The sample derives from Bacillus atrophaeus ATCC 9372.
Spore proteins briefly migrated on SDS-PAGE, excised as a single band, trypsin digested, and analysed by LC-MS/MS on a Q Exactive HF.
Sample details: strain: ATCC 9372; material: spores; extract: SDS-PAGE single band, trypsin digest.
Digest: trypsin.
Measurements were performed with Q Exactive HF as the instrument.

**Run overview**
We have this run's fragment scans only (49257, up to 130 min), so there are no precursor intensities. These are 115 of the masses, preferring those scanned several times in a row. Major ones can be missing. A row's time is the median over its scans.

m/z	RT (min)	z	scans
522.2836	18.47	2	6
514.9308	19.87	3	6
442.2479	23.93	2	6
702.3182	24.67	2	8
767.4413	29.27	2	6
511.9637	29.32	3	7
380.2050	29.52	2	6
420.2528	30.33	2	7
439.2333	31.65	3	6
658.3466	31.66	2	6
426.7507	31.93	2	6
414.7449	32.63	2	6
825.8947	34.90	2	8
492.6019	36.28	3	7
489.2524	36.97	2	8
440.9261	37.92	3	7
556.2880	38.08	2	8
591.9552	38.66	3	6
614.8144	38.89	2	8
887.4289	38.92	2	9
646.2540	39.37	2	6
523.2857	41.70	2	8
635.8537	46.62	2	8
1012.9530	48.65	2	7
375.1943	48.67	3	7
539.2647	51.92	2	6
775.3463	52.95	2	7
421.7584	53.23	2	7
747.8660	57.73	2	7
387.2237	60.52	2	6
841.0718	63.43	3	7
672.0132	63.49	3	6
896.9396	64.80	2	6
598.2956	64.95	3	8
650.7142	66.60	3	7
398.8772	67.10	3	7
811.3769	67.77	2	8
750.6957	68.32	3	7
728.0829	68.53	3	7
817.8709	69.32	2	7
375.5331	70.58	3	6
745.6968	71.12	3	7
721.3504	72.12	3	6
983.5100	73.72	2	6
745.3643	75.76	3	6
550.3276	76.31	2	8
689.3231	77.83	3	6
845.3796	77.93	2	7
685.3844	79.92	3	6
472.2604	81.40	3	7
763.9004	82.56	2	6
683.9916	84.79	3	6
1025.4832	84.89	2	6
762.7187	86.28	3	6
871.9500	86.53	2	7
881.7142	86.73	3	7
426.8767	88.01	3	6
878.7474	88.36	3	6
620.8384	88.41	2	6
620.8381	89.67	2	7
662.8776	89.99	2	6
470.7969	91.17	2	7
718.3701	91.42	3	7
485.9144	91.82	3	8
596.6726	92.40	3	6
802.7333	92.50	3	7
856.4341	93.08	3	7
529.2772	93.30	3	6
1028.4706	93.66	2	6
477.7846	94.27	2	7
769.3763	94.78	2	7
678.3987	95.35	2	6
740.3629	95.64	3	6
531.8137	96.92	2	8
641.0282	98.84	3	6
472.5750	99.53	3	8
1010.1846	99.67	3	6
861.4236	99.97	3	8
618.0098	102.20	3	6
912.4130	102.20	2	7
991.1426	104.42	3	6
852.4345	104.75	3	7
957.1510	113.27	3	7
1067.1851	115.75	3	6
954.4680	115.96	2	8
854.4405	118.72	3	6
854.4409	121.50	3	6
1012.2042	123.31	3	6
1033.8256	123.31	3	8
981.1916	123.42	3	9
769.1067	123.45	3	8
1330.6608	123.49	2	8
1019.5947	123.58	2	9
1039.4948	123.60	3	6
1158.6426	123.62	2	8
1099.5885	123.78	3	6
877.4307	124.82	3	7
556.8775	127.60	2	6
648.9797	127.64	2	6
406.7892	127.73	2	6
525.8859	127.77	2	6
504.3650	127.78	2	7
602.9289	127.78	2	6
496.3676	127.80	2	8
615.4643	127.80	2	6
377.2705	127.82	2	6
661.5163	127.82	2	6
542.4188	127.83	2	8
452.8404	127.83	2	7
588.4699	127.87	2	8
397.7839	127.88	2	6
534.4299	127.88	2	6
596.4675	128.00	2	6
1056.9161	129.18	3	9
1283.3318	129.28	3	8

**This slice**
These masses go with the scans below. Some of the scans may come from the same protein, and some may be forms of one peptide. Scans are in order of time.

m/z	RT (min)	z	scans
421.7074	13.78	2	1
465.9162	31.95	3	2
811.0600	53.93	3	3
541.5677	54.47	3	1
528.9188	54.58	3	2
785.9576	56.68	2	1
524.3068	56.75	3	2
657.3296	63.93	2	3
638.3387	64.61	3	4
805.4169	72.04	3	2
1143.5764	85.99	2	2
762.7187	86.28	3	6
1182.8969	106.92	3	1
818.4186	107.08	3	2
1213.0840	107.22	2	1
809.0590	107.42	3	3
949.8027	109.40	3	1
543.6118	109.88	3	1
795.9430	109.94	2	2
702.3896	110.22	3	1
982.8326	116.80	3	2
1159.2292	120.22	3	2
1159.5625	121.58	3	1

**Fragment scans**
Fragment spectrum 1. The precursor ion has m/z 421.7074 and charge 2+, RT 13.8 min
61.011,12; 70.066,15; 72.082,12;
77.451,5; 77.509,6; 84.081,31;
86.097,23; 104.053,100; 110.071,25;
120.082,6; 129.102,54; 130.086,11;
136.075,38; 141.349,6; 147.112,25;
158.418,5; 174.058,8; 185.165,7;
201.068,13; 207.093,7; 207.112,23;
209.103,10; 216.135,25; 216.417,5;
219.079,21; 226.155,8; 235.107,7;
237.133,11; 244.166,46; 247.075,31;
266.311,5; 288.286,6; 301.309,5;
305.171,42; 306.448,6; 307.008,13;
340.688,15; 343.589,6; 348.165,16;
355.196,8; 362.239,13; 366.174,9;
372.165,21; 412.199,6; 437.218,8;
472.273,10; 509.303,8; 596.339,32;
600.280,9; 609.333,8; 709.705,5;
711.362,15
Shortlist:
1. MDSFSKK, almost certain
What each peak is: 84.081 = Imm-K-NH3 | 104.053 = Imm-M | 120.082 = Imm-F | 129.102 = y1-H2O | 130.086 = y1-NH3 | 147.112 = y1 | 219.079 = a2 | 247.075 = b2 | 362.239 = y3 | 509.303 = y4 | 596.339 = y5 | 711.362 = y6
Another precursor seems to contribute: YAHVEPK/2 at m/z 422.22, with 235.107 = b2 | 244.166 = y2 | 372.165 = b3 | 472.273 = y4 | 600.280 = b5 | 609.333 = y5

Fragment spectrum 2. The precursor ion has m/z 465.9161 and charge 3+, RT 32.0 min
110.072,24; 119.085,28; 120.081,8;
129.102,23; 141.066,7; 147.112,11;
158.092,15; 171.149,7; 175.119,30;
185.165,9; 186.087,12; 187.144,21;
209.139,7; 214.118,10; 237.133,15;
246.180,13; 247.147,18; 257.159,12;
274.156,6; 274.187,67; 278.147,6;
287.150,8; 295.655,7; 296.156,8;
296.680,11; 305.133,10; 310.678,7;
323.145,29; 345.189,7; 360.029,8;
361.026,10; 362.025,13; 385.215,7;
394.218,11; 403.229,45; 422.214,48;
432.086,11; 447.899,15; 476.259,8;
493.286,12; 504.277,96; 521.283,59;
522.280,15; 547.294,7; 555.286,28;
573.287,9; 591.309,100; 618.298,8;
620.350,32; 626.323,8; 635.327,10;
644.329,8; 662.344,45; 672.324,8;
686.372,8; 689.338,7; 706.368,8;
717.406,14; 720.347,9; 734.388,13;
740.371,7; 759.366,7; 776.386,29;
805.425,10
Shortlist:
1. GQHVVVNASTEVR, almost certain
What each peak is: 110.072 = Imm-H | 158.092 = a2 | 175.119 = y1 | 186.087 = b2 | 209.139 = int HV-CO | 214.118 = int VN | 237.133 = int HV | 257.159 = y2-NH3 | 274.187 = y2 | 287.150 = y5-H2O++ | 296.156 = y5++ | 305.133 = b3-H2O | 310.678 = b6++ | 323.145 = b3 | 385.215 = y3-H2O | 394.218 = b8-H2O++ | 403.229 = y3 | 422.214 = b4 | 493.286 = a5 | 504.277 = y4 | 521.283 = b5 | 591.309 = y5 | 620.350 = b6 | 644.329 = y6-H2O | 662.344 = y6 | 734.388 = b7 | 759.366 = y7-NH3 | 776.386 = y7 | 805.425 = b8

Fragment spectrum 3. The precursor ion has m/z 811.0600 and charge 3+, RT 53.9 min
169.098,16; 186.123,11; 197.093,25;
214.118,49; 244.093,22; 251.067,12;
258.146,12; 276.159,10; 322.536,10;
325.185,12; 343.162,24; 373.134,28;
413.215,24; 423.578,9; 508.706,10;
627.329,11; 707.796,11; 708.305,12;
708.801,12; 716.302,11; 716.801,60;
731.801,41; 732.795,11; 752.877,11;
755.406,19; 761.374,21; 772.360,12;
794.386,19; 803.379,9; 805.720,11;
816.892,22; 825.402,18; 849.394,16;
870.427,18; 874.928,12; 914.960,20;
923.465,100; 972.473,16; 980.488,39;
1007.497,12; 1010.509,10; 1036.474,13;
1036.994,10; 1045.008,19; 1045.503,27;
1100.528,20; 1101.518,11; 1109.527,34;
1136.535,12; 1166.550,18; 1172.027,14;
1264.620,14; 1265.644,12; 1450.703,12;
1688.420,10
Shortlist:
1. VNEENPVQAWKEHDQTLHEK, almost certain
What each peak is: 186.123 = a2 | 197.093 = b2-NH3 | 214.118 = b2 | 244.093 = int NE | 258.146 = y2-H2O | 276.159 = y2 | 325.185 = int PVQ | 343.162 = b3 | 373.134 = int NEE | 413.215 = y3 | 755.406 = y6 | 761.374 = y12++ | 772.360 = b13-H2O++ | 816.892 = y13-NH3++ | 825.402 = y13++ | 870.427 = y7 | 874.928 = y14++ | 914.960 = y15-NH3++ | 923.465 = y15++ | 980.488 = y16++ | 1007.497 = y8 | 1045.008 = y17++ | 1045.503 = y17++ isotope | 1100.528 = y18-H2O++ | 1109.527 = y18++ | 1136.535 = y9 | 1166.550 = y19++ | 1264.620 = y10 | 1450.703 = y11

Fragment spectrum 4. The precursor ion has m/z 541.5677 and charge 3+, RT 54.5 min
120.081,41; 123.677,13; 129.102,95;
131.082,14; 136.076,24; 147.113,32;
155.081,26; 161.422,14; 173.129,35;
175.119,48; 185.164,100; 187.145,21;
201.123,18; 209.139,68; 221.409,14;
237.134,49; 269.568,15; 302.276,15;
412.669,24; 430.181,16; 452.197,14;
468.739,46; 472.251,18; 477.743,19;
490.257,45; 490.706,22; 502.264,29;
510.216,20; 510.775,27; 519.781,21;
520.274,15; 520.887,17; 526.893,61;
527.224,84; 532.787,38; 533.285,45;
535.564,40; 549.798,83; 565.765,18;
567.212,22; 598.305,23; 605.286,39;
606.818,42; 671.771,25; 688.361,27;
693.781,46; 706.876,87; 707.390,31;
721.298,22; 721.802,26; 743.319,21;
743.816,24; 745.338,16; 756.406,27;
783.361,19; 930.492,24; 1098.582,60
Shortlist:
1. HVTVNWQDDEVSR with a calcium ion in place of two protons (+37.947 Da); the site is not settled, about even
What each peak is: 175.119 = y1 | 209.139 = a2 | 237.134 = b2 | 472.251 = y4-H2O | 490.257 = y4 | 533.285 = b5-H2O | 535.564 = p-H2O+++ | 567.212 = b9++ | 605.286 = y5 | 693.781 = y11++ | 743.319 = y12++ | 743.816 = y12++ isotope

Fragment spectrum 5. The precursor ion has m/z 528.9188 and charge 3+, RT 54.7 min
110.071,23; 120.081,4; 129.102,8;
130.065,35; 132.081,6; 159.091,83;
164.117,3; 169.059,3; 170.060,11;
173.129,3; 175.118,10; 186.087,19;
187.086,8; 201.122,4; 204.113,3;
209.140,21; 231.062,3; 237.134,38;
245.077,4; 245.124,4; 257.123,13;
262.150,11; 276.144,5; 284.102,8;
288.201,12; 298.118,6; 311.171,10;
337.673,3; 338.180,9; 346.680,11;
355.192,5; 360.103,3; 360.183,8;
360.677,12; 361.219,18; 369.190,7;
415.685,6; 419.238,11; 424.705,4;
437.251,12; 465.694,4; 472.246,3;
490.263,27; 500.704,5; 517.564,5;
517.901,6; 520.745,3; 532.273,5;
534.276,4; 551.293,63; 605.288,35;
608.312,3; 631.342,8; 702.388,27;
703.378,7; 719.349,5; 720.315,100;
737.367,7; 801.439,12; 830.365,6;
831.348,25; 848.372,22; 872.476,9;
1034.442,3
Shortlist:
1. HVTVNWQDDEVSR, almost certain
What each peak is: 110.071 = Imm-H | 159.091 = Imm-W | 173.129 = int VT-CO | 175.118 = y1 | 201.122 = int VT | 209.140 = a2 | 231.062 = int DD | 237.134 = b2 | 245.077 = int DE | 245.124 = y2-NH3 | 262.150 = y2 | 338.180 = b3 | 360.103 = int DDE | 360.183 = b6-H2O++ | 360.677 = b6-NH3++ | 361.219 = y3 | 369.190 = b6++ | 415.685 = y7-H2O++ | 419.238 = b4-H2O | 424.705 = b7-NH3++ | 437.251 = b4 | 472.246 = y4-H2O | 490.263 = y4 | 551.293 = b5 | 605.288 = y5 | 720.315 = y6 | 737.367 = b6 | 830.365 = y7-H2O | 831.348 = y7-NH3 | 848.372 = y7 | 1034.442 = y8
Another precursor seems to contribute: ANAVAVEDLR/2 at m/z 529.29, with 186.087 = b2 | 257.123 = b3 | 288.201 = y2 | 532.273 = y4 | 631.342 = y5 | 801.439 = y7 | 872.476 = y8

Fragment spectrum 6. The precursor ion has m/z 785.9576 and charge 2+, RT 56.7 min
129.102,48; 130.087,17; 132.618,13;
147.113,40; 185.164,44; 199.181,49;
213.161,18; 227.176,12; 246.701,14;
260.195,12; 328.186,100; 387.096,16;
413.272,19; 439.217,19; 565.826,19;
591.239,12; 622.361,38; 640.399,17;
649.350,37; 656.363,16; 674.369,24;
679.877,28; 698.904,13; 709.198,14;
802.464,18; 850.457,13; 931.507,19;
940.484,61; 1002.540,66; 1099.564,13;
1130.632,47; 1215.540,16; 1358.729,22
Shortlist:
1. IVDIKAEKGEDILK, almost certain
What each peak is: 129.102 = y1-H2O | 130.087 = y1-NH3 | 147.113 = y1 | 185.164 = a2 | 199.181 = int IL-CO | 213.161 = b2 | 227.176 = int IL | 260.195 = y2 | 328.186 = b3 | 565.826 = y10++ | 622.361 = y11++ | 640.399 = b6 | 656.363 = b12++ | 674.369 = y6 | 679.877 = y12++ | 802.464 = y7 | 931.507 = y8 | 1002.540 = y9 | 1130.632 = y10 | 1358.729 = y12

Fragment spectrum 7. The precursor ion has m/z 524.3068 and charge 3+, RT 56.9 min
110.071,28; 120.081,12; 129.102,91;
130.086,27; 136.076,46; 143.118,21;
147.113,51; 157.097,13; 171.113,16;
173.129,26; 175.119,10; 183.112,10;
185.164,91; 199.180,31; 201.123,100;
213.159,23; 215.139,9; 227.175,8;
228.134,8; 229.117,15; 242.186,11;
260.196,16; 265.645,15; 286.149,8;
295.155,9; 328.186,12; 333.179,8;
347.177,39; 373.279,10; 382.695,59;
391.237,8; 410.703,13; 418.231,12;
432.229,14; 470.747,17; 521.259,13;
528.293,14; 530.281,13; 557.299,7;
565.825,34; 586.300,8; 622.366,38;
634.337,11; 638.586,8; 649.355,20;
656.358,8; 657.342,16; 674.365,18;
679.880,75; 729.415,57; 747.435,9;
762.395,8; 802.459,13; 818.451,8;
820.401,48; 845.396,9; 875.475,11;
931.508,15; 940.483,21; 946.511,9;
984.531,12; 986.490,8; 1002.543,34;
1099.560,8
The same neutral mass as scan 6, in a different charge state and at about the same time. Recurring here: that scan's y2, y6, y7, y8, y9, y10++, y11++ and y12++.
Shortlist:
1. IVDIKAEKGEDILK, almost certain
What each peak is: 129.102 = y1-H2O | 130.086 = y1-NH3 | 147.113 = y1 | 185.164 = a2 | 213.159 = b2 | 242.186 = y2-H2O | 260.196 = y2 | 328.186 = b3 | 373.279 = y3 | 565.825 = y10++ | 622.366 = y11++ | 656.358 = b12++ | 657.342 = y6-NH3 | 674.365 = y6 | 679.880 = y12++ | 729.415 = y13++ | 802.459 = y7 | 931.508 = y8 | 984.531 = y9-H2O | 1002.543 = y9

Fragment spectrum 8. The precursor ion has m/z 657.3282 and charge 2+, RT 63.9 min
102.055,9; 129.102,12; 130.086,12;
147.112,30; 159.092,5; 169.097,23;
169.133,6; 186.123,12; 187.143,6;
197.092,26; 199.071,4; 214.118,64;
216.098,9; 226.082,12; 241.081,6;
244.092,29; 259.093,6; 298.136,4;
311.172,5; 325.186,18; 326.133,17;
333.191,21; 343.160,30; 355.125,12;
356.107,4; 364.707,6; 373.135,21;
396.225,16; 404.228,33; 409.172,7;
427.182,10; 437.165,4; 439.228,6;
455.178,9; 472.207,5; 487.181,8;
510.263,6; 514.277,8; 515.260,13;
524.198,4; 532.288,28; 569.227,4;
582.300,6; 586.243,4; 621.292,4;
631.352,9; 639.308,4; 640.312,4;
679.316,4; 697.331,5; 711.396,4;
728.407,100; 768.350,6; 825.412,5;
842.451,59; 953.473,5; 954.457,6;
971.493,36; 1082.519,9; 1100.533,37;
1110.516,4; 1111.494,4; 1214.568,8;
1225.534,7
Against scan 3, this peptide measures about 1117.52 Da lighter. Shared peaks include that scan's b2 and b3. Shifted by that mass, divided by the ion's charge: that scan's y11 to 333.191 (y2 here), y15++ to 364.707 (y6++ here).
Shortlist:
1. VNEENPVQAWK, almost certain
What each peak is: 102.055 = Imm-E | 129.102 = y1-H2O | 130.086 = y1-NH3 | 147.112 = y1 | 159.092 = Imm-W | 186.123 = a2 | 197.092 = b2-NH3 | 214.118 = b2 | 216.098 = int NE-CO | 226.082 = int NE-H2O | 241.081 = int EE-H2O | 244.092 = int NE | 259.093 = int EE | 311.172 = int NPV | 325.186 = int PVQ | 326.133 = b3-NH3 | 333.191 = y2 | 343.160 = b3 | 355.125 = int NEE-H2O | 364.707 = y6++ | 373.135 = int NEE | 396.225 = int PVQA | 404.228 = y3 | 439.228 = int NPVQ | 455.178 = b4-NH3 | 472.207 = b4 | 514.277 = y4-H2O | 515.260 = y4-NH3 | 532.288 = y4 | 582.300 = int PVQAW | 586.243 = b5 | 631.352 = y5 | 728.407 = y6 | 842.451 = y7 | 953.473 = y8-H2O | 954.457 = y8-NH3 | 971.493 = y8 | 1082.519 = y9-H2O | 1100.533 = y9 | 1214.568 = y10

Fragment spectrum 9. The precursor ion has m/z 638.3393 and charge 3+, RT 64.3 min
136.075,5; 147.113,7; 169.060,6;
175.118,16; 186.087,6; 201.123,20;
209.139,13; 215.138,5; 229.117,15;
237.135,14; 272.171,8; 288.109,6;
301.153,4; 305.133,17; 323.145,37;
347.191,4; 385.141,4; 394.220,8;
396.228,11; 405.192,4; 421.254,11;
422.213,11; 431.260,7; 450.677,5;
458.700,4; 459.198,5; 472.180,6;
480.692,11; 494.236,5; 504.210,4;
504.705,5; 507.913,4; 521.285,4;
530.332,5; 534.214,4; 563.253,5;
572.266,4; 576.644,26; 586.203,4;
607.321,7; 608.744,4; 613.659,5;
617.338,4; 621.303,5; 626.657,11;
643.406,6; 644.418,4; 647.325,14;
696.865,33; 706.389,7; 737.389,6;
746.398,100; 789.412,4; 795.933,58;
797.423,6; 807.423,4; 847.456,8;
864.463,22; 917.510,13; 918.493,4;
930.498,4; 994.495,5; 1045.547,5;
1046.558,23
Compared with scan 2, the neutral mass is about 517.27 Da heavier. Shared peaks include scan 2's b2, b3, b4, b5 and y1.
Shortlist:
1. GQHVVVNASTEVRDFVR, almost certain
What each peak is: 169.060 = b2-NH3 | 175.118 = y1 | 186.087 = b2 | 201.123 = int EV-CO | 209.139 = int HV-CO | 229.117 = int EV | 237.135 = int HV | 305.133 = b3-H2O | 323.145 = b3 | 394.220 = a4 | 396.228 = y6++ | 405.192 = b4-NH3 | 421.254 = y3 | 422.213 = b4 | 521.285 = b5 | 576.644 = y15+++ | 647.325 = y11++ | 696.865 = y12++ | 737.389 = y13-H2O++ | 746.398 = y13++ | 795.933 = y14++ | 864.463 = y15++

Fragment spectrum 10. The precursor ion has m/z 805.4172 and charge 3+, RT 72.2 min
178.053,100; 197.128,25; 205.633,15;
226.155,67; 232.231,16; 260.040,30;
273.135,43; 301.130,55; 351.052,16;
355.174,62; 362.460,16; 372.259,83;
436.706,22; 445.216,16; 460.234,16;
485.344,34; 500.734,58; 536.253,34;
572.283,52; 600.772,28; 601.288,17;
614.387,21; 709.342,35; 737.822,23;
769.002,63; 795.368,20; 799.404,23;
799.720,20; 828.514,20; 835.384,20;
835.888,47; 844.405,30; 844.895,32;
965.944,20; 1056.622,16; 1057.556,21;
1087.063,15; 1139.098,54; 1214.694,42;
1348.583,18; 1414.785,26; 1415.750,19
Shortlist:
1. HYSALHYQAEGTDLTIELPKK, almost certain
What each peak is: 226.155 = int PK | 273.135 = a2 | 301.130 = b2 | 355.174 = b6++ | 372.259 = y3 | 436.706 = b7++ | 485.344 = y4 | 500.734 = b8++ | 536.253 = b9++ | 572.283 = b5 | 600.772 = b10++ | 614.387 = y5 | 709.342 = b6 | 799.404 = p-H2O+++ | 828.514 = y7 | 835.384 = b15-H2O++ | 1056.622 = y9 | 1057.556 = y19++ | 1139.098 = y20++ | 1214.694 = y11 | 1414.785 = y13

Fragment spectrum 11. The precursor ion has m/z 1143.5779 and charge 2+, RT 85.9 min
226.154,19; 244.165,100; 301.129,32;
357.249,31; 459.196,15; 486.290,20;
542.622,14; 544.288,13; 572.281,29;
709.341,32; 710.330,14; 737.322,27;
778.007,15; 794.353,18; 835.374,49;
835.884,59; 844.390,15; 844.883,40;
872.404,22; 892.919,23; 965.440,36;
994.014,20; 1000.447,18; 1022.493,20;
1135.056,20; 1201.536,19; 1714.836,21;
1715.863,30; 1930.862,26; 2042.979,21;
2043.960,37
Compared with scan 10, the neutral mass is about 128.09 Da lighter. Shared peaks include that scan's b2, b5 and b6. Moved by the same mass: scan 10's y3 to 244.165 (y2 here), y4 to 357.249 (y3 here), y5 to 486.290 (y4 here).
Shortlist:
1. HYSALHYQAEGTDLTIELPK, almost certain
What each peak is: 226.154 = y2-H2O | 244.165 = y2 | 301.129 = b2 | 357.249 = y3 | 459.196 = b4 | 486.290 = y4 | 544.288 = a5 | 572.281 = b5 | 709.341 = b6 | 737.322 = b13++ | 835.374 = b15-H2O++ | 844.390 = b15++ | 872.404 = b7 | 965.440 = b17++ | 1135.056 = p-NH3++ | 2042.979 = b18

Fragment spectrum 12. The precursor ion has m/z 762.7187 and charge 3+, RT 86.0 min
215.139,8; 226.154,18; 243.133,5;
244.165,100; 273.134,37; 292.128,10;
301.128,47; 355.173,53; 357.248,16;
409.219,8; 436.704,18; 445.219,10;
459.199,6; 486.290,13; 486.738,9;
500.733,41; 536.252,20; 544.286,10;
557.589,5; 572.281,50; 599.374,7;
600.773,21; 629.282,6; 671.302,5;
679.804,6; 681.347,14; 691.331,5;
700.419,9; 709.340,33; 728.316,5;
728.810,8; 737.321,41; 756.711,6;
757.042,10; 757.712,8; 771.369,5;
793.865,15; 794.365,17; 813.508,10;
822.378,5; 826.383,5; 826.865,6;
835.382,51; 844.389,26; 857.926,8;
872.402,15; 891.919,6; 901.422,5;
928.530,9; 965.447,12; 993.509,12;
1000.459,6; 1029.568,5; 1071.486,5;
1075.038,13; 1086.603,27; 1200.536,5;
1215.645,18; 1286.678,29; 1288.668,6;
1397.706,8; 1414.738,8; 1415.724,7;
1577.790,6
Same neutral mass as scan 11, in a different charge state and at about the same time. Shared peaks include that scan's b6, b7, b13++, b15++, b17++, y2, y3 and y4.
Shortlist:
1. HYSALHYQAEGTDLTIELPK, almost certain
What each peak is: 215.139 = int LT | 226.154 = y2-H2O | 243.133 = int IE | 244.165 = y2 | 273.134 = a2 | 292.128 = int YQ | 301.128 = b2 | 355.173 = b6++ | 357.248 = y3 | 409.219 = int SALH | 436.704 = b7++ | 459.199 = b4 | 486.290 = y4 | 500.733 = b8++ | 536.252 = b9++ | 544.286 = a5 | 572.281 = b5 | 599.374 = y5 | 600.773 = b10++ | 629.282 = b11++ | 679.804 = b12++ | 681.347 = a6 | 691.331 = b6-H2O | 700.419 = y6 | 709.340 = b6 | 728.316 = b13-H2O++ | 728.810 = b13-NH3++ | 737.321 = b13++ | 756.711 = p-H2O+++ | 757.042 = p-NH3+++ | 793.865 = b14++ | 794.365 = b14++ isotope | 813.508 = y7 | 835.382 = b15-H2O++ | 844.389 = b15++ | 857.926 = y15++ | 872.402 = b7 | 891.919 = b16-H2O++ | 928.530 = y8 | 965.447 = b17++ | 993.509 = y18++ | 1000.459 = b8 | 1071.486 = b9 | 1075.038 = y19++ | 1086.603 = y10 | 1200.536 = b10 | 1215.645 = y11 | 1286.678 = y12 | 1397.706 = y13-NH3 | 1414.738 = y13 | 1577.790 = y14

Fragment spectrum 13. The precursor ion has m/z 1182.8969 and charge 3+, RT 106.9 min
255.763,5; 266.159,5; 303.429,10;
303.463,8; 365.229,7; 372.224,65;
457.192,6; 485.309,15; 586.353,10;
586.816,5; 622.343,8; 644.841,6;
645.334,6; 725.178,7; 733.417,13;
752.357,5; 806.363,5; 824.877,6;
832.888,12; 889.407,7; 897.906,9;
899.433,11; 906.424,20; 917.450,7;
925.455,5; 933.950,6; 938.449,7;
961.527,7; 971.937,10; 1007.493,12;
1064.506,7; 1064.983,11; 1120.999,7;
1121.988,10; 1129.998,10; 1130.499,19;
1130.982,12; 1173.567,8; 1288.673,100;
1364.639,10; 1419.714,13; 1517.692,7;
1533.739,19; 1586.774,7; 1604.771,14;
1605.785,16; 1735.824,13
Shortlist:
1. KHVWAGAGSINENGNEFMANMPTEEVFTLPQK, highly likely
What each peak is: 266.159 = b2 | 365.229 = b3 | 372.224 = y3 | 457.192 = int PTEE | 485.309 = y4 | 586.353 = y5 | 622.343 = b5 | 644.841 = y11++ | 733.417 = y6 | 832.888 = b16++ | 897.906 = b17-NH3++ | 906.424 = b17++ | 961.527 = y8 | 971.937 = b18++ | 1064.506 = b20++ | 1120.999 = b21-H2O++ | 1129.998 = b21++ | 1130.499 = b21++ isotope | 1288.673 = y11 | 1364.639 = b13 | 1419.714 = y12 | 1517.692 = b15-H2O | 1533.739 = y13 | 1586.774 = y14-H2O | 1604.771 = y14 | 1605.785 = y14 isotope | 1735.824 = y15

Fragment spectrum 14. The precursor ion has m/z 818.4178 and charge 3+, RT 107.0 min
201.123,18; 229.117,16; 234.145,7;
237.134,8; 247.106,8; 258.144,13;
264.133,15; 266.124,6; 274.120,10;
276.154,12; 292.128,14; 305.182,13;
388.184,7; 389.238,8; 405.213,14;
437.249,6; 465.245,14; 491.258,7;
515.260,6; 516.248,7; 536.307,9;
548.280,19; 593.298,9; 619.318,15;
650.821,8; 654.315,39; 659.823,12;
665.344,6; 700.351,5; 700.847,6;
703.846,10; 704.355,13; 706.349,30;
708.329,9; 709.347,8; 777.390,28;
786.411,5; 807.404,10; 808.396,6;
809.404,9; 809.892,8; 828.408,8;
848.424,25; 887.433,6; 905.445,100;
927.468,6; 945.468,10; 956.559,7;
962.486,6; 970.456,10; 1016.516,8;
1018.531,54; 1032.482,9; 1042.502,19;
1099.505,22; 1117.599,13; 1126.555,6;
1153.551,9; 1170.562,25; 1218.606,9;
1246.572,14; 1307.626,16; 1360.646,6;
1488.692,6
Shortlist:
1. QYIQSDKVSWTVIGAASAGWASK, almost certain
What each peak is: 201.123 = int TV | 234.145 = y2 | 264.133 = a2 | 274.120 = b2-H2O | 292.128 = b2 | 305.182 = y3 | 388.184 = b3-NH3 | 405.213 = b3 | 491.258 = y4 | 515.260 = b4-H2O | 516.248 = b4-NH3 | 548.280 = y5 | 619.318 = y6 | 659.823 = b11-H2O++ | 706.349 = y7 | 777.390 = y8 | 848.424 = y9 | 887.433 = y10-H2O | 905.445 = y10 | 945.468 = b8-NH3 | 962.486 = b8 | 1016.516 = y20-NH3++ | 1018.531 = y11 | 1117.599 = y12

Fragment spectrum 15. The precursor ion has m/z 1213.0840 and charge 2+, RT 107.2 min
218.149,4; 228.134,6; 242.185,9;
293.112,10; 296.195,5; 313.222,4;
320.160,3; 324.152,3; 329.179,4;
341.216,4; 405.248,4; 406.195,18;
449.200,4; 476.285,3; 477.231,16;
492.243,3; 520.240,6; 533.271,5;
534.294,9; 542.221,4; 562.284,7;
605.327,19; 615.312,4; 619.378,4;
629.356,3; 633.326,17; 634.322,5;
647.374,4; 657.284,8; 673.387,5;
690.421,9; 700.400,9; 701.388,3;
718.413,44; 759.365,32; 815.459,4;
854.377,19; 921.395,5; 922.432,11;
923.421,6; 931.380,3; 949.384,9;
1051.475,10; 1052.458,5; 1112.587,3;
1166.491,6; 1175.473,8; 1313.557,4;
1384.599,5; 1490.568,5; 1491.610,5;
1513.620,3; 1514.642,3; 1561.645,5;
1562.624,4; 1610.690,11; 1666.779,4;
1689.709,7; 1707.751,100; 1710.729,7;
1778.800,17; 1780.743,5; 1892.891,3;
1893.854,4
Shortlist:
1. LKYELAPPEAFDEYPEWEAK, almost certain
What each peak is: 218.149 = y2 | 242.185 = b2 | 293.112 = int YE | 324.152 = int PPE | 329.179 = y3-H2O | 405.248 = b3 | 406.195 = int YEL | 477.231 = int YELA | 533.271 = y4 | 534.294 = b4 | 542.221 = int PEWE | 619.378 = a5 | 629.356 = b5-H2O | 647.374 = b5 | 657.284 = y10++ | 700.400 = b6-H2O | 701.388 = b6-NH3 | 718.413 = b6 | 759.365 = y6 | 815.459 = b7 | 854.377 = y14++ | 922.432 = y7 | 1051.475 = y8 | 1112.587 = b10 | 1166.491 = y9 | 1313.557 = y10 | 1384.599 = y11 | 1513.620 = y12 | 1610.690 = y13 | 1666.779 = b14 | 1707.751 = y14 | 1778.800 = y15 | 1892.891 = b16

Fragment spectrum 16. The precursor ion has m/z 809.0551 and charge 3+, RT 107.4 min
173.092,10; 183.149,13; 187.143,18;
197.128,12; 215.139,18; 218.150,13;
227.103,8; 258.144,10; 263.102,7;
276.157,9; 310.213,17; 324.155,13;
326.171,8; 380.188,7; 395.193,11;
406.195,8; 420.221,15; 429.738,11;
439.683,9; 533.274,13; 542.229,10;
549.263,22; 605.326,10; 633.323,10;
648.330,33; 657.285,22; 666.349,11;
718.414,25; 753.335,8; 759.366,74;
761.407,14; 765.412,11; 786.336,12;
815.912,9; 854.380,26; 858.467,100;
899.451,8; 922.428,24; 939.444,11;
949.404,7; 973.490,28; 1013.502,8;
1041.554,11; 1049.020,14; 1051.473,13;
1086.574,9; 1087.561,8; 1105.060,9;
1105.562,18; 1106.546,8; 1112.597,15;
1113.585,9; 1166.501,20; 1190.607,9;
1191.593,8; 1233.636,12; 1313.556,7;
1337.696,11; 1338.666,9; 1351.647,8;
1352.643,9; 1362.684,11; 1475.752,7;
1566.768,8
The same neutral mass as scan 15, in a different charge state and at about the same time. Shared peaks include scan 15's y4, y6, y7, y8, y9, y10, y10++ and y14++.
Shortlist:
1. LKYELAPPEAFDEYPEWEAK, highly likely
What each peak is: 218.150 = y2 | 324.155 = int PPE | 380.188 = y6++ | 395.193 = int APPE | 406.195 = int YEL | 533.274 = y4 | 657.285 = y10++ | 718.414 = b6 | 759.366 = y6 | 854.380 = y14++ | 922.428 = y7 | 1041.554 = b9 | 1051.473 = y8 | 1112.597 = b10 | 1166.501 = y9 | 1313.556 = y10
Another precursor seems to contribute: ITLANNPSHLEFIDPIVEGSTR/3 at m/z 808.42, with 215.139 = b2 | 420.221 = y4 | 549.263 = y5 | 648.330 = y6 | 858.467 = y8 | 973.490 = y9 | 1086.574 = y10 | 1362.684 = y12

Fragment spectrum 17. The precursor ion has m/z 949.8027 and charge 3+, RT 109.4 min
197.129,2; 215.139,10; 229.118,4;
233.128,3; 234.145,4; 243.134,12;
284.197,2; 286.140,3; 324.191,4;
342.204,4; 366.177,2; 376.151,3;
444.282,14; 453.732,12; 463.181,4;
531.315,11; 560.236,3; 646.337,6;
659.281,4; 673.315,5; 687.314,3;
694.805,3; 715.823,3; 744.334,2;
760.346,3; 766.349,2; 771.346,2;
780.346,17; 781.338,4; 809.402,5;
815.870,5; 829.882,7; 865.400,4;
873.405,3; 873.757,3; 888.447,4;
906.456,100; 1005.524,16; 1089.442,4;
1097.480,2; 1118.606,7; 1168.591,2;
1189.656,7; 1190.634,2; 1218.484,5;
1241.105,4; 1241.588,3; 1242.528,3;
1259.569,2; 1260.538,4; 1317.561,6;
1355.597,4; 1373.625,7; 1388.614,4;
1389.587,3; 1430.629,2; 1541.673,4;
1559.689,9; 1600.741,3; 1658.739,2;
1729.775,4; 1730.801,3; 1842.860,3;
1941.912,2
Shortlist:
1. ELVETDEGSHYLGEVALVPYDSPISK, almost certain
What each peak is: 197.129 = int VP | 215.139 = a2 | 229.118 = int VE | 234.145 = y2 | 243.134 = b2 | 284.197 = int VAL | 286.140 = int GEV | 324.191 = b3-H2O | 342.204 = b3 | 376.151 = int PYD | 444.282 = y4 | 453.732 = y8++ | 463.181 = int PYDS | 531.315 = y5 | 560.236 = int PYDSP | 646.337 = y6 | 673.315 = int PYDSPI | 687.314 = b6 | 715.823 = b13++ | 771.346 = b14-H2O++ | 780.346 = b14++ | 809.402 = y7 | 829.882 = b15++ | 865.400 = b16++ | 888.447 = y8-H2O | 906.456 = y8 | 1005.524 = y9 | 1097.480 = b10 | 1118.606 = y10 | 1189.656 = y11 | 1242.528 = b11-H2O | 1260.538 = b11 | 1355.597 = b12-H2O | 1373.625 = b12 | 1430.629 = b13 | 1541.673 = b14-H2O | 1559.689 = b14 | 1658.739 = b15 | 1729.775 = b16 | 1842.860 = b17

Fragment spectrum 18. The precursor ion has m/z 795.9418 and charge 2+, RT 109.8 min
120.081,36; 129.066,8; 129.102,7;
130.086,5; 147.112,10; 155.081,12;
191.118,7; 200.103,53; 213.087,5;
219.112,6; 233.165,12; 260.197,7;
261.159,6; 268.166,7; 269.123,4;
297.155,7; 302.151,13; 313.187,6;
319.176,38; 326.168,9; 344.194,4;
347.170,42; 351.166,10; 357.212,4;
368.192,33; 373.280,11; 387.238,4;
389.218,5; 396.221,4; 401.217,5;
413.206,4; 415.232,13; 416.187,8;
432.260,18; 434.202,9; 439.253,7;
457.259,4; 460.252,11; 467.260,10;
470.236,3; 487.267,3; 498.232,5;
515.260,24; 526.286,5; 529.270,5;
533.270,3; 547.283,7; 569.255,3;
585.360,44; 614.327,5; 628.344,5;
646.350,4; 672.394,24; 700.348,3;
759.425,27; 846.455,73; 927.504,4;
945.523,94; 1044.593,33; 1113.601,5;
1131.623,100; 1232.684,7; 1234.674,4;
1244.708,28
Shortlist:
1. GAAFISVVSSSPDLLK, almost certain
What each peak is: 120.081 = Imm-F | 129.066 = b2 | 129.102 = y1-H2O | 130.086 = y1-NH3 | 147.112 = y1 | 191.118 = int AF-CO | 200.103 = b3 | 213.087 = int PD | 219.112 = int AF | 233.165 = int FI-CO | 260.197 = y2 | 261.159 = int FI | 319.176 = a4 | 326.168 = int PDL | 347.170 = b4 | 373.280 = y3 | 413.206 = int SPDL | 432.260 = a5 | 439.253 = int PDLL | 460.252 = b5 | 547.283 = b6 | 585.360 = y5 | 628.344 = b7-H2O | 646.350 = b7 | 672.394 = y6 | 759.425 = y7 | 846.455 = y8 | 945.523 = y9 | 1044.593 = y10 | 1131.623 = y11 | 1244.708 = y12

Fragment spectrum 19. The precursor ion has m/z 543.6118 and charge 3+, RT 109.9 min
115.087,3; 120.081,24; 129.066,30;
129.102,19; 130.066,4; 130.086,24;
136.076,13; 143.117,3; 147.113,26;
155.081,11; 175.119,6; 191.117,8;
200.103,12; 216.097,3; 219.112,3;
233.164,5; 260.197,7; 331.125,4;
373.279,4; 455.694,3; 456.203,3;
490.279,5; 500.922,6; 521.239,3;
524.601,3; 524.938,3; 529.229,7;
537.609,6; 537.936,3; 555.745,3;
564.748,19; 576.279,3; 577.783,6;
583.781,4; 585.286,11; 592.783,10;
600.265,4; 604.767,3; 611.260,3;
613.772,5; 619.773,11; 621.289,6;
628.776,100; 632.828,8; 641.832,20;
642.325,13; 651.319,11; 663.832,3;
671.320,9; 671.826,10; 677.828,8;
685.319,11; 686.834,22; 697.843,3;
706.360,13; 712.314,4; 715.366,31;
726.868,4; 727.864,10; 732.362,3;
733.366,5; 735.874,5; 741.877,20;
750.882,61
Shortlist:
1. GAAFISVVSSSPDLLK, carrying a calcium ion in place of two protons (+37.947 Da) at an undetermined site, about even
What each peak is: 120.081 = Imm-F | 129.066 = b2 | 129.102 = y1-H2O | 130.086 = y1-NH3 | 147.113 = y1 | 191.117 = int AF-CO | 200.103 = b3 | 219.112 = int AF | 260.197 = y2 | 373.279 = y3 | 500.922 = y14+++ | 524.601 = y15+++ | 524.938 = y15+++ isotope | 537.609 = p-H2O+++ | 537.936 = p-NH3+++ | 576.279 = y11-H2O++ | 585.286 = y11++ | 632.828 = y12-H2O++ | 641.832 = y12++ | 706.360 = y13-H2O++ | 715.366 = y13++ | 741.877 = y14-H2O++ | 750.882 = y14++

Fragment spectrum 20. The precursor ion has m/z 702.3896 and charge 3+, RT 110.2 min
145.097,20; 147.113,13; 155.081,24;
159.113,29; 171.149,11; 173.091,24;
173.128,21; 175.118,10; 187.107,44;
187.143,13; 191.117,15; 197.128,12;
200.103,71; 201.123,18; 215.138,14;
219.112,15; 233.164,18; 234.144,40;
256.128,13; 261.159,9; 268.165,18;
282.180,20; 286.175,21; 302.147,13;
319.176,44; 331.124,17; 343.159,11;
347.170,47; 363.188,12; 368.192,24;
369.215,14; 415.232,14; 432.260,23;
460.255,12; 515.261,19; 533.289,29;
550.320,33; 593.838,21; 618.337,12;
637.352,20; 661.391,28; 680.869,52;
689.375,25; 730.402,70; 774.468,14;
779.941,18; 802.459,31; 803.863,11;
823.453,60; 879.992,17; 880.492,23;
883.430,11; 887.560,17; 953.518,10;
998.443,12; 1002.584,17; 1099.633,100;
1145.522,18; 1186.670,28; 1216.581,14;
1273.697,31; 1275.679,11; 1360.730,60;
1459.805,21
Relative to scan 18, the neutral mass is about 514.28 Da heavier. Shared peaks include scan 18's b3, b4, b5 and y1. Moved by the same mass: scan 18's y2 to 774.468 (y7 here), y3 to 887.560 (y8 here), y5 to 1099.633 (y10 here), y6 to 1186.670 (y11 here), y7 to 1273.697 (y12 here).
Shortlist:
1. GAAFISVVSSSPDLLKGIESK, almost certain
What each peak is: 147.113 = y1 | 159.113 = int SV-CO | 173.091 = y3-H2O++ | 173.128 = int IS-CO | 187.107 = int SV | 191.117 = int AF-CO | 200.103 = b3 | 201.123 = int IS | 219.112 = int AF | 233.164 = int FI-CO | 234.144 = y2 | 261.159 = int FI | 268.165 = int SVV-H2O | 286.175 = int SVV | 319.176 = a4 | 347.170 = b4 | 363.188 = y3 | 432.260 = a5 | 460.255 = b5 | 533.289 = y5 | 550.320 = y10++ | 593.838 = y11++ | 637.352 = y12++ | 661.391 = y6 | 680.869 = y13++ | 730.402 = y14++ | 774.468 = y7 | 779.941 = y15++ | 823.453 = y16++ | 879.992 = y17++ | 880.492 = y17++ isotope | 887.560 = y8 | 953.518 = y18++ | 1002.584 = y9 | 1099.633 = y10 | 1186.670 = y11 | 1273.697 = y12 | 1360.730 = y13 | 1459.805 = y14
Another precursor seems to contribute: TNDVAGDGTTTATVLAQAMIR/3 at m/z 702.69, with 175.118 = y1 | 331.124 = b3 | 618.337 = y5 | 689.375 = y6 | 802.459 = y7

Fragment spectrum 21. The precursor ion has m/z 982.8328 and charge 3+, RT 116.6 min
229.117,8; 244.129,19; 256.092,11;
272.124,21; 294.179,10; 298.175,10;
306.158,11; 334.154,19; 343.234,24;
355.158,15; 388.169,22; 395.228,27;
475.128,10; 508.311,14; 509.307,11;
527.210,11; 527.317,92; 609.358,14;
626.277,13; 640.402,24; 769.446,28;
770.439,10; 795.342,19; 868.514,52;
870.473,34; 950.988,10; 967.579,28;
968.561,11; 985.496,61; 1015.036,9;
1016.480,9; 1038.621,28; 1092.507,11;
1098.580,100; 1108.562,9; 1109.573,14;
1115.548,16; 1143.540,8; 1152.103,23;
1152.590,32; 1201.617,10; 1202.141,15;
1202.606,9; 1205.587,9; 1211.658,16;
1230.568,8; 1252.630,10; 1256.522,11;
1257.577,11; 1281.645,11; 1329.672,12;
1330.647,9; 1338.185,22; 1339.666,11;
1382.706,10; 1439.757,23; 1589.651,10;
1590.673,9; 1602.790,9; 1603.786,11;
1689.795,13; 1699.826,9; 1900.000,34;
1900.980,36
Shortlist:
1. DGVN(deam)GTVSSTKPLSYGGNIIDNFTLTFK, more likely than not
What each peak is: 229.117 = int ID | 244.129 = a3 | 272.124 = b3 | 294.179 = y2 | 298.175 = int PLS | 395.228 = y3 | 508.311 = y4 | 527.210 = b6-H2O | 609.358 = y5 | 626.277 = b7-H2O | 870.473 = y7 | 985.496 = y8 | 1098.580 = y9 | 1108.562 = y20++ | 1152.103 = y21++ | 1201.617 = y22++ | 1211.658 = y10 | 1329.672 = y25-NH3++ | 1338.185 = y25++ | 1382.706 = y12 | 1439.757 = y13 | 1602.790 = y14 | 1603.786 = b17-H2O | 1900.000 = y17

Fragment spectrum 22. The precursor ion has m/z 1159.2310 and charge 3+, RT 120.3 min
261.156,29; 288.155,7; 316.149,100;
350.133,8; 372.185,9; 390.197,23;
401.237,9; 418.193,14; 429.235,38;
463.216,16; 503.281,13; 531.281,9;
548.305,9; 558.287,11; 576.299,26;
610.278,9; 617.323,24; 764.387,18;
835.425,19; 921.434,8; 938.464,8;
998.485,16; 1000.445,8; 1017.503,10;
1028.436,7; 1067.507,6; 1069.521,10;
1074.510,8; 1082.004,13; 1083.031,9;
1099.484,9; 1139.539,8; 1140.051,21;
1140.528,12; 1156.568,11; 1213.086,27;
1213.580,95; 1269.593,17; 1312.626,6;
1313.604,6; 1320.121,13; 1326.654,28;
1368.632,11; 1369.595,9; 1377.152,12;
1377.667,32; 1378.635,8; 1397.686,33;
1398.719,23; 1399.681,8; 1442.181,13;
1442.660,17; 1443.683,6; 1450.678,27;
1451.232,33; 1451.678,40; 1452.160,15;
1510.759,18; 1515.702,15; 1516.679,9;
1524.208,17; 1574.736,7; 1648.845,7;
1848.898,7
Shortlist:
1. SDILFFNTLFDENASNHLAIGSAYAFNIEGGK, almost certain
What each peak is: 261.156 = y3 | 288.155 = a3 | 316.149 = b3 | 372.185 = y4-H2O | 390.197 = y4 | 401.237 = a4 | 429.235 = b4 | 503.281 = y5 | 548.305 = a5 | 558.287 = b5-H2O | 576.299 = b5 | 617.323 = y6 | 764.387 = y7 | 835.425 = y8 | 921.434 = b8-NH3 | 938.464 = b8 | 998.485 = y9 | 1017.503 = y20++ | 1069.521 = y10 | 1082.004 = y21++ | 1139.539 = y22++ | 1156.568 = y11 | 1213.086 = y23++ | 1213.580 = y12 | 1269.593 = y24++ | 1312.626 = b24-NH3++ | 1320.121 = y25++ | 1326.654 = y13 | 1368.632 = y26-NH3++ | 1377.152 = y26++ | 1397.686 = y14 | 1442.181 = y27-NH3++ | 1442.660 = b12 | 1450.678 = y27++ | 1510.759 = y15 | 1515.702 = y28-NH3++ | 1524.208 = y28++ | 1848.898 = y18

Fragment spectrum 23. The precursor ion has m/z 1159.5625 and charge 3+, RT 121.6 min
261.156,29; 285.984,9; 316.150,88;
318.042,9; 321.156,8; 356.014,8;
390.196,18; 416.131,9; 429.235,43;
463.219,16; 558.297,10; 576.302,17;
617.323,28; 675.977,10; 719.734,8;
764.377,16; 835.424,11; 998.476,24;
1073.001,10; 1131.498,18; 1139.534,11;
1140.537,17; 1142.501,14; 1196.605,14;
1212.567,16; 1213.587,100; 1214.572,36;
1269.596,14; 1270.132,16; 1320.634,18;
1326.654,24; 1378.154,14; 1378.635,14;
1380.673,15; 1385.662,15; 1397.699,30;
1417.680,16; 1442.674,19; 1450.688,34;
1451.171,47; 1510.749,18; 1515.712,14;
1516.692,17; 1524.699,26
Shortlist:
1. SDILFFN(deam)TLFDENASNHLAIGSAYAFNIEGGK, less likely
2. SDILFFNTLFDENASNHLAIGSAYAFNIEGGK with an M+1 precursor, less likely
3. SDILFFNTLFDENASN(deam)HLAIGSAYAFNIEGGK, less likely
4. SDILFFNTLFDEN(deam)ASNHLAIGSAYAFNIEGGK, less likely
What each peak is for the leading candidate: 261.156 = y3 | 316.150 = b3 | 390.196 = y4 | 429.235 = b4 | 558.297 = b5-H2O | 576.302 = b5 | 617.323 = y6 | 764.377 = y7 | 835.424 = y8 | 998.476 = y9 | 1073.001 = y21-H2O++ | 1139.534 = y22++ | 1213.587 = y12 | 1269.596 = y24++ | 1326.654 = y13 | 1380.673 = y14-NH3 | 1397.699 = y14 | 1442.674 = y27-NH3++ | 1451.171 = y27++ | 1515.712 = y28-H2O++ | 1524.699 = y28++

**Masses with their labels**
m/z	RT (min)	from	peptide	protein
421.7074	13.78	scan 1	MDSFSKK	Aminopeptidase (A0ABM5LW09)
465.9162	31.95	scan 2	GQHVVVNASTEVR	Aminopeptidase (A0ABM5LW09)
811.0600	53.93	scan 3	VNEENPVQAWKEHDQTLHEK	Aminopeptidase (A0ABM5LW09)
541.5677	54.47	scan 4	HVTVNWQDDEVSR with a calcium ion in place of two protons (+37.947 Da) (unlocalised) (only a guess)	Aminopeptidase (A0ABM5LW09), if the peptide is right
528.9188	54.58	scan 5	HVTVNWQDDEVSR	Aminopeptidase (A0ABM5LW09)
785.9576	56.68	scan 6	IVDIKAEKGEDILK	Aminopeptidase (A0ABM5LW09)
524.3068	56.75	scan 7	IVDIKAEKGEDILK	Aminopeptidase (A0ABM5LW09)
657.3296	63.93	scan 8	VNEENPVQAWK	Aminopeptidase (A0ABM5LW09)
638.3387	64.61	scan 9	GQHVVVNASTEVRDFVR	Aminopeptidase (A0ABM5LW09)
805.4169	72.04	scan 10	HYSALHYQAEGTDLTIELPKK	Aminopeptidase (A0ABM5LW09)
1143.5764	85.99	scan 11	HYSALHYQAEGTDLTIELPK	Aminopeptidase (A0ABM5LW09)
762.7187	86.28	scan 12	HYSALHYQAEGTDLTIELPK	Aminopeptidase (A0ABM5LW09)
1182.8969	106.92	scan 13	KHVWAGAGSINENGNEFMANMPTEEVFTLPQK	Aminopeptidase (A0ABM5LW09)
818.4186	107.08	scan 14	QYIQSDKVSWTVIGAASAGWASK	Aminopeptidase (A0ABM5LW09)
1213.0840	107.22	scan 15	LKYELAPPEAFDEYPEWEAK	Aminopeptidase (A0ABM5LW09)
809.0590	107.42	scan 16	LKYELAPPEAFDEYPEWEAK	Aminopeptidase (A0ABM5LW09)
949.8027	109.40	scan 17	ELVETDEGSHYLGEVALVPYDSPISK	Aminopeptidase (A0ABM5LW09)
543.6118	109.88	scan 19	GAAFISVVSSSPDLLK with a calcium ion in place of two protons (+37.947 Da) (unlocalised) (only a guess)	Aminopeptidase (A0ABM5LW09), if the peptide is right
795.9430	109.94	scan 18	GAAFISVVSSSPDLLK	Aminopeptidase (A0ABM5LW09)
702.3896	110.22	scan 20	GAAFISVVSSSPDLLKGIESK	Aminopeptidase (A0ABM5LW09)
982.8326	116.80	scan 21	DGVN(deam)GTVSSTKPLSYGGNIIDNFTLTFK (uncertain)	Aminopeptidase (A0ABM5LW09), if the peptide is right
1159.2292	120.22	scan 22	SDILFFNTLFDENASNHLAIGSAYAFNIEGGK	Aminopeptidase (A0ABM5LW09)
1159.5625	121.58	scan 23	SDILFFN(deam)TLFDENASNHLAIGSAYAFNIEGGK (modification uncertain)	Aminopeptidase (A0ABM5LW09)

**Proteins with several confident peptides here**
- Scans 1, 2, 3, 5, 6, 7, 8, 9, 10, 11, 12, 13, 14, 15, 16, 17, 18, 20, 22 and 23: 16 peptides of Aminopeptidase (BATR1942_04990, A0ABM5LW09). These scans cover residues 1-7, 25-41, 54-86, 95-115, 133-155, 179-198, 206-257 and 289-360 of its 410 residues. Scans 4, 19 and 21 may belong here too.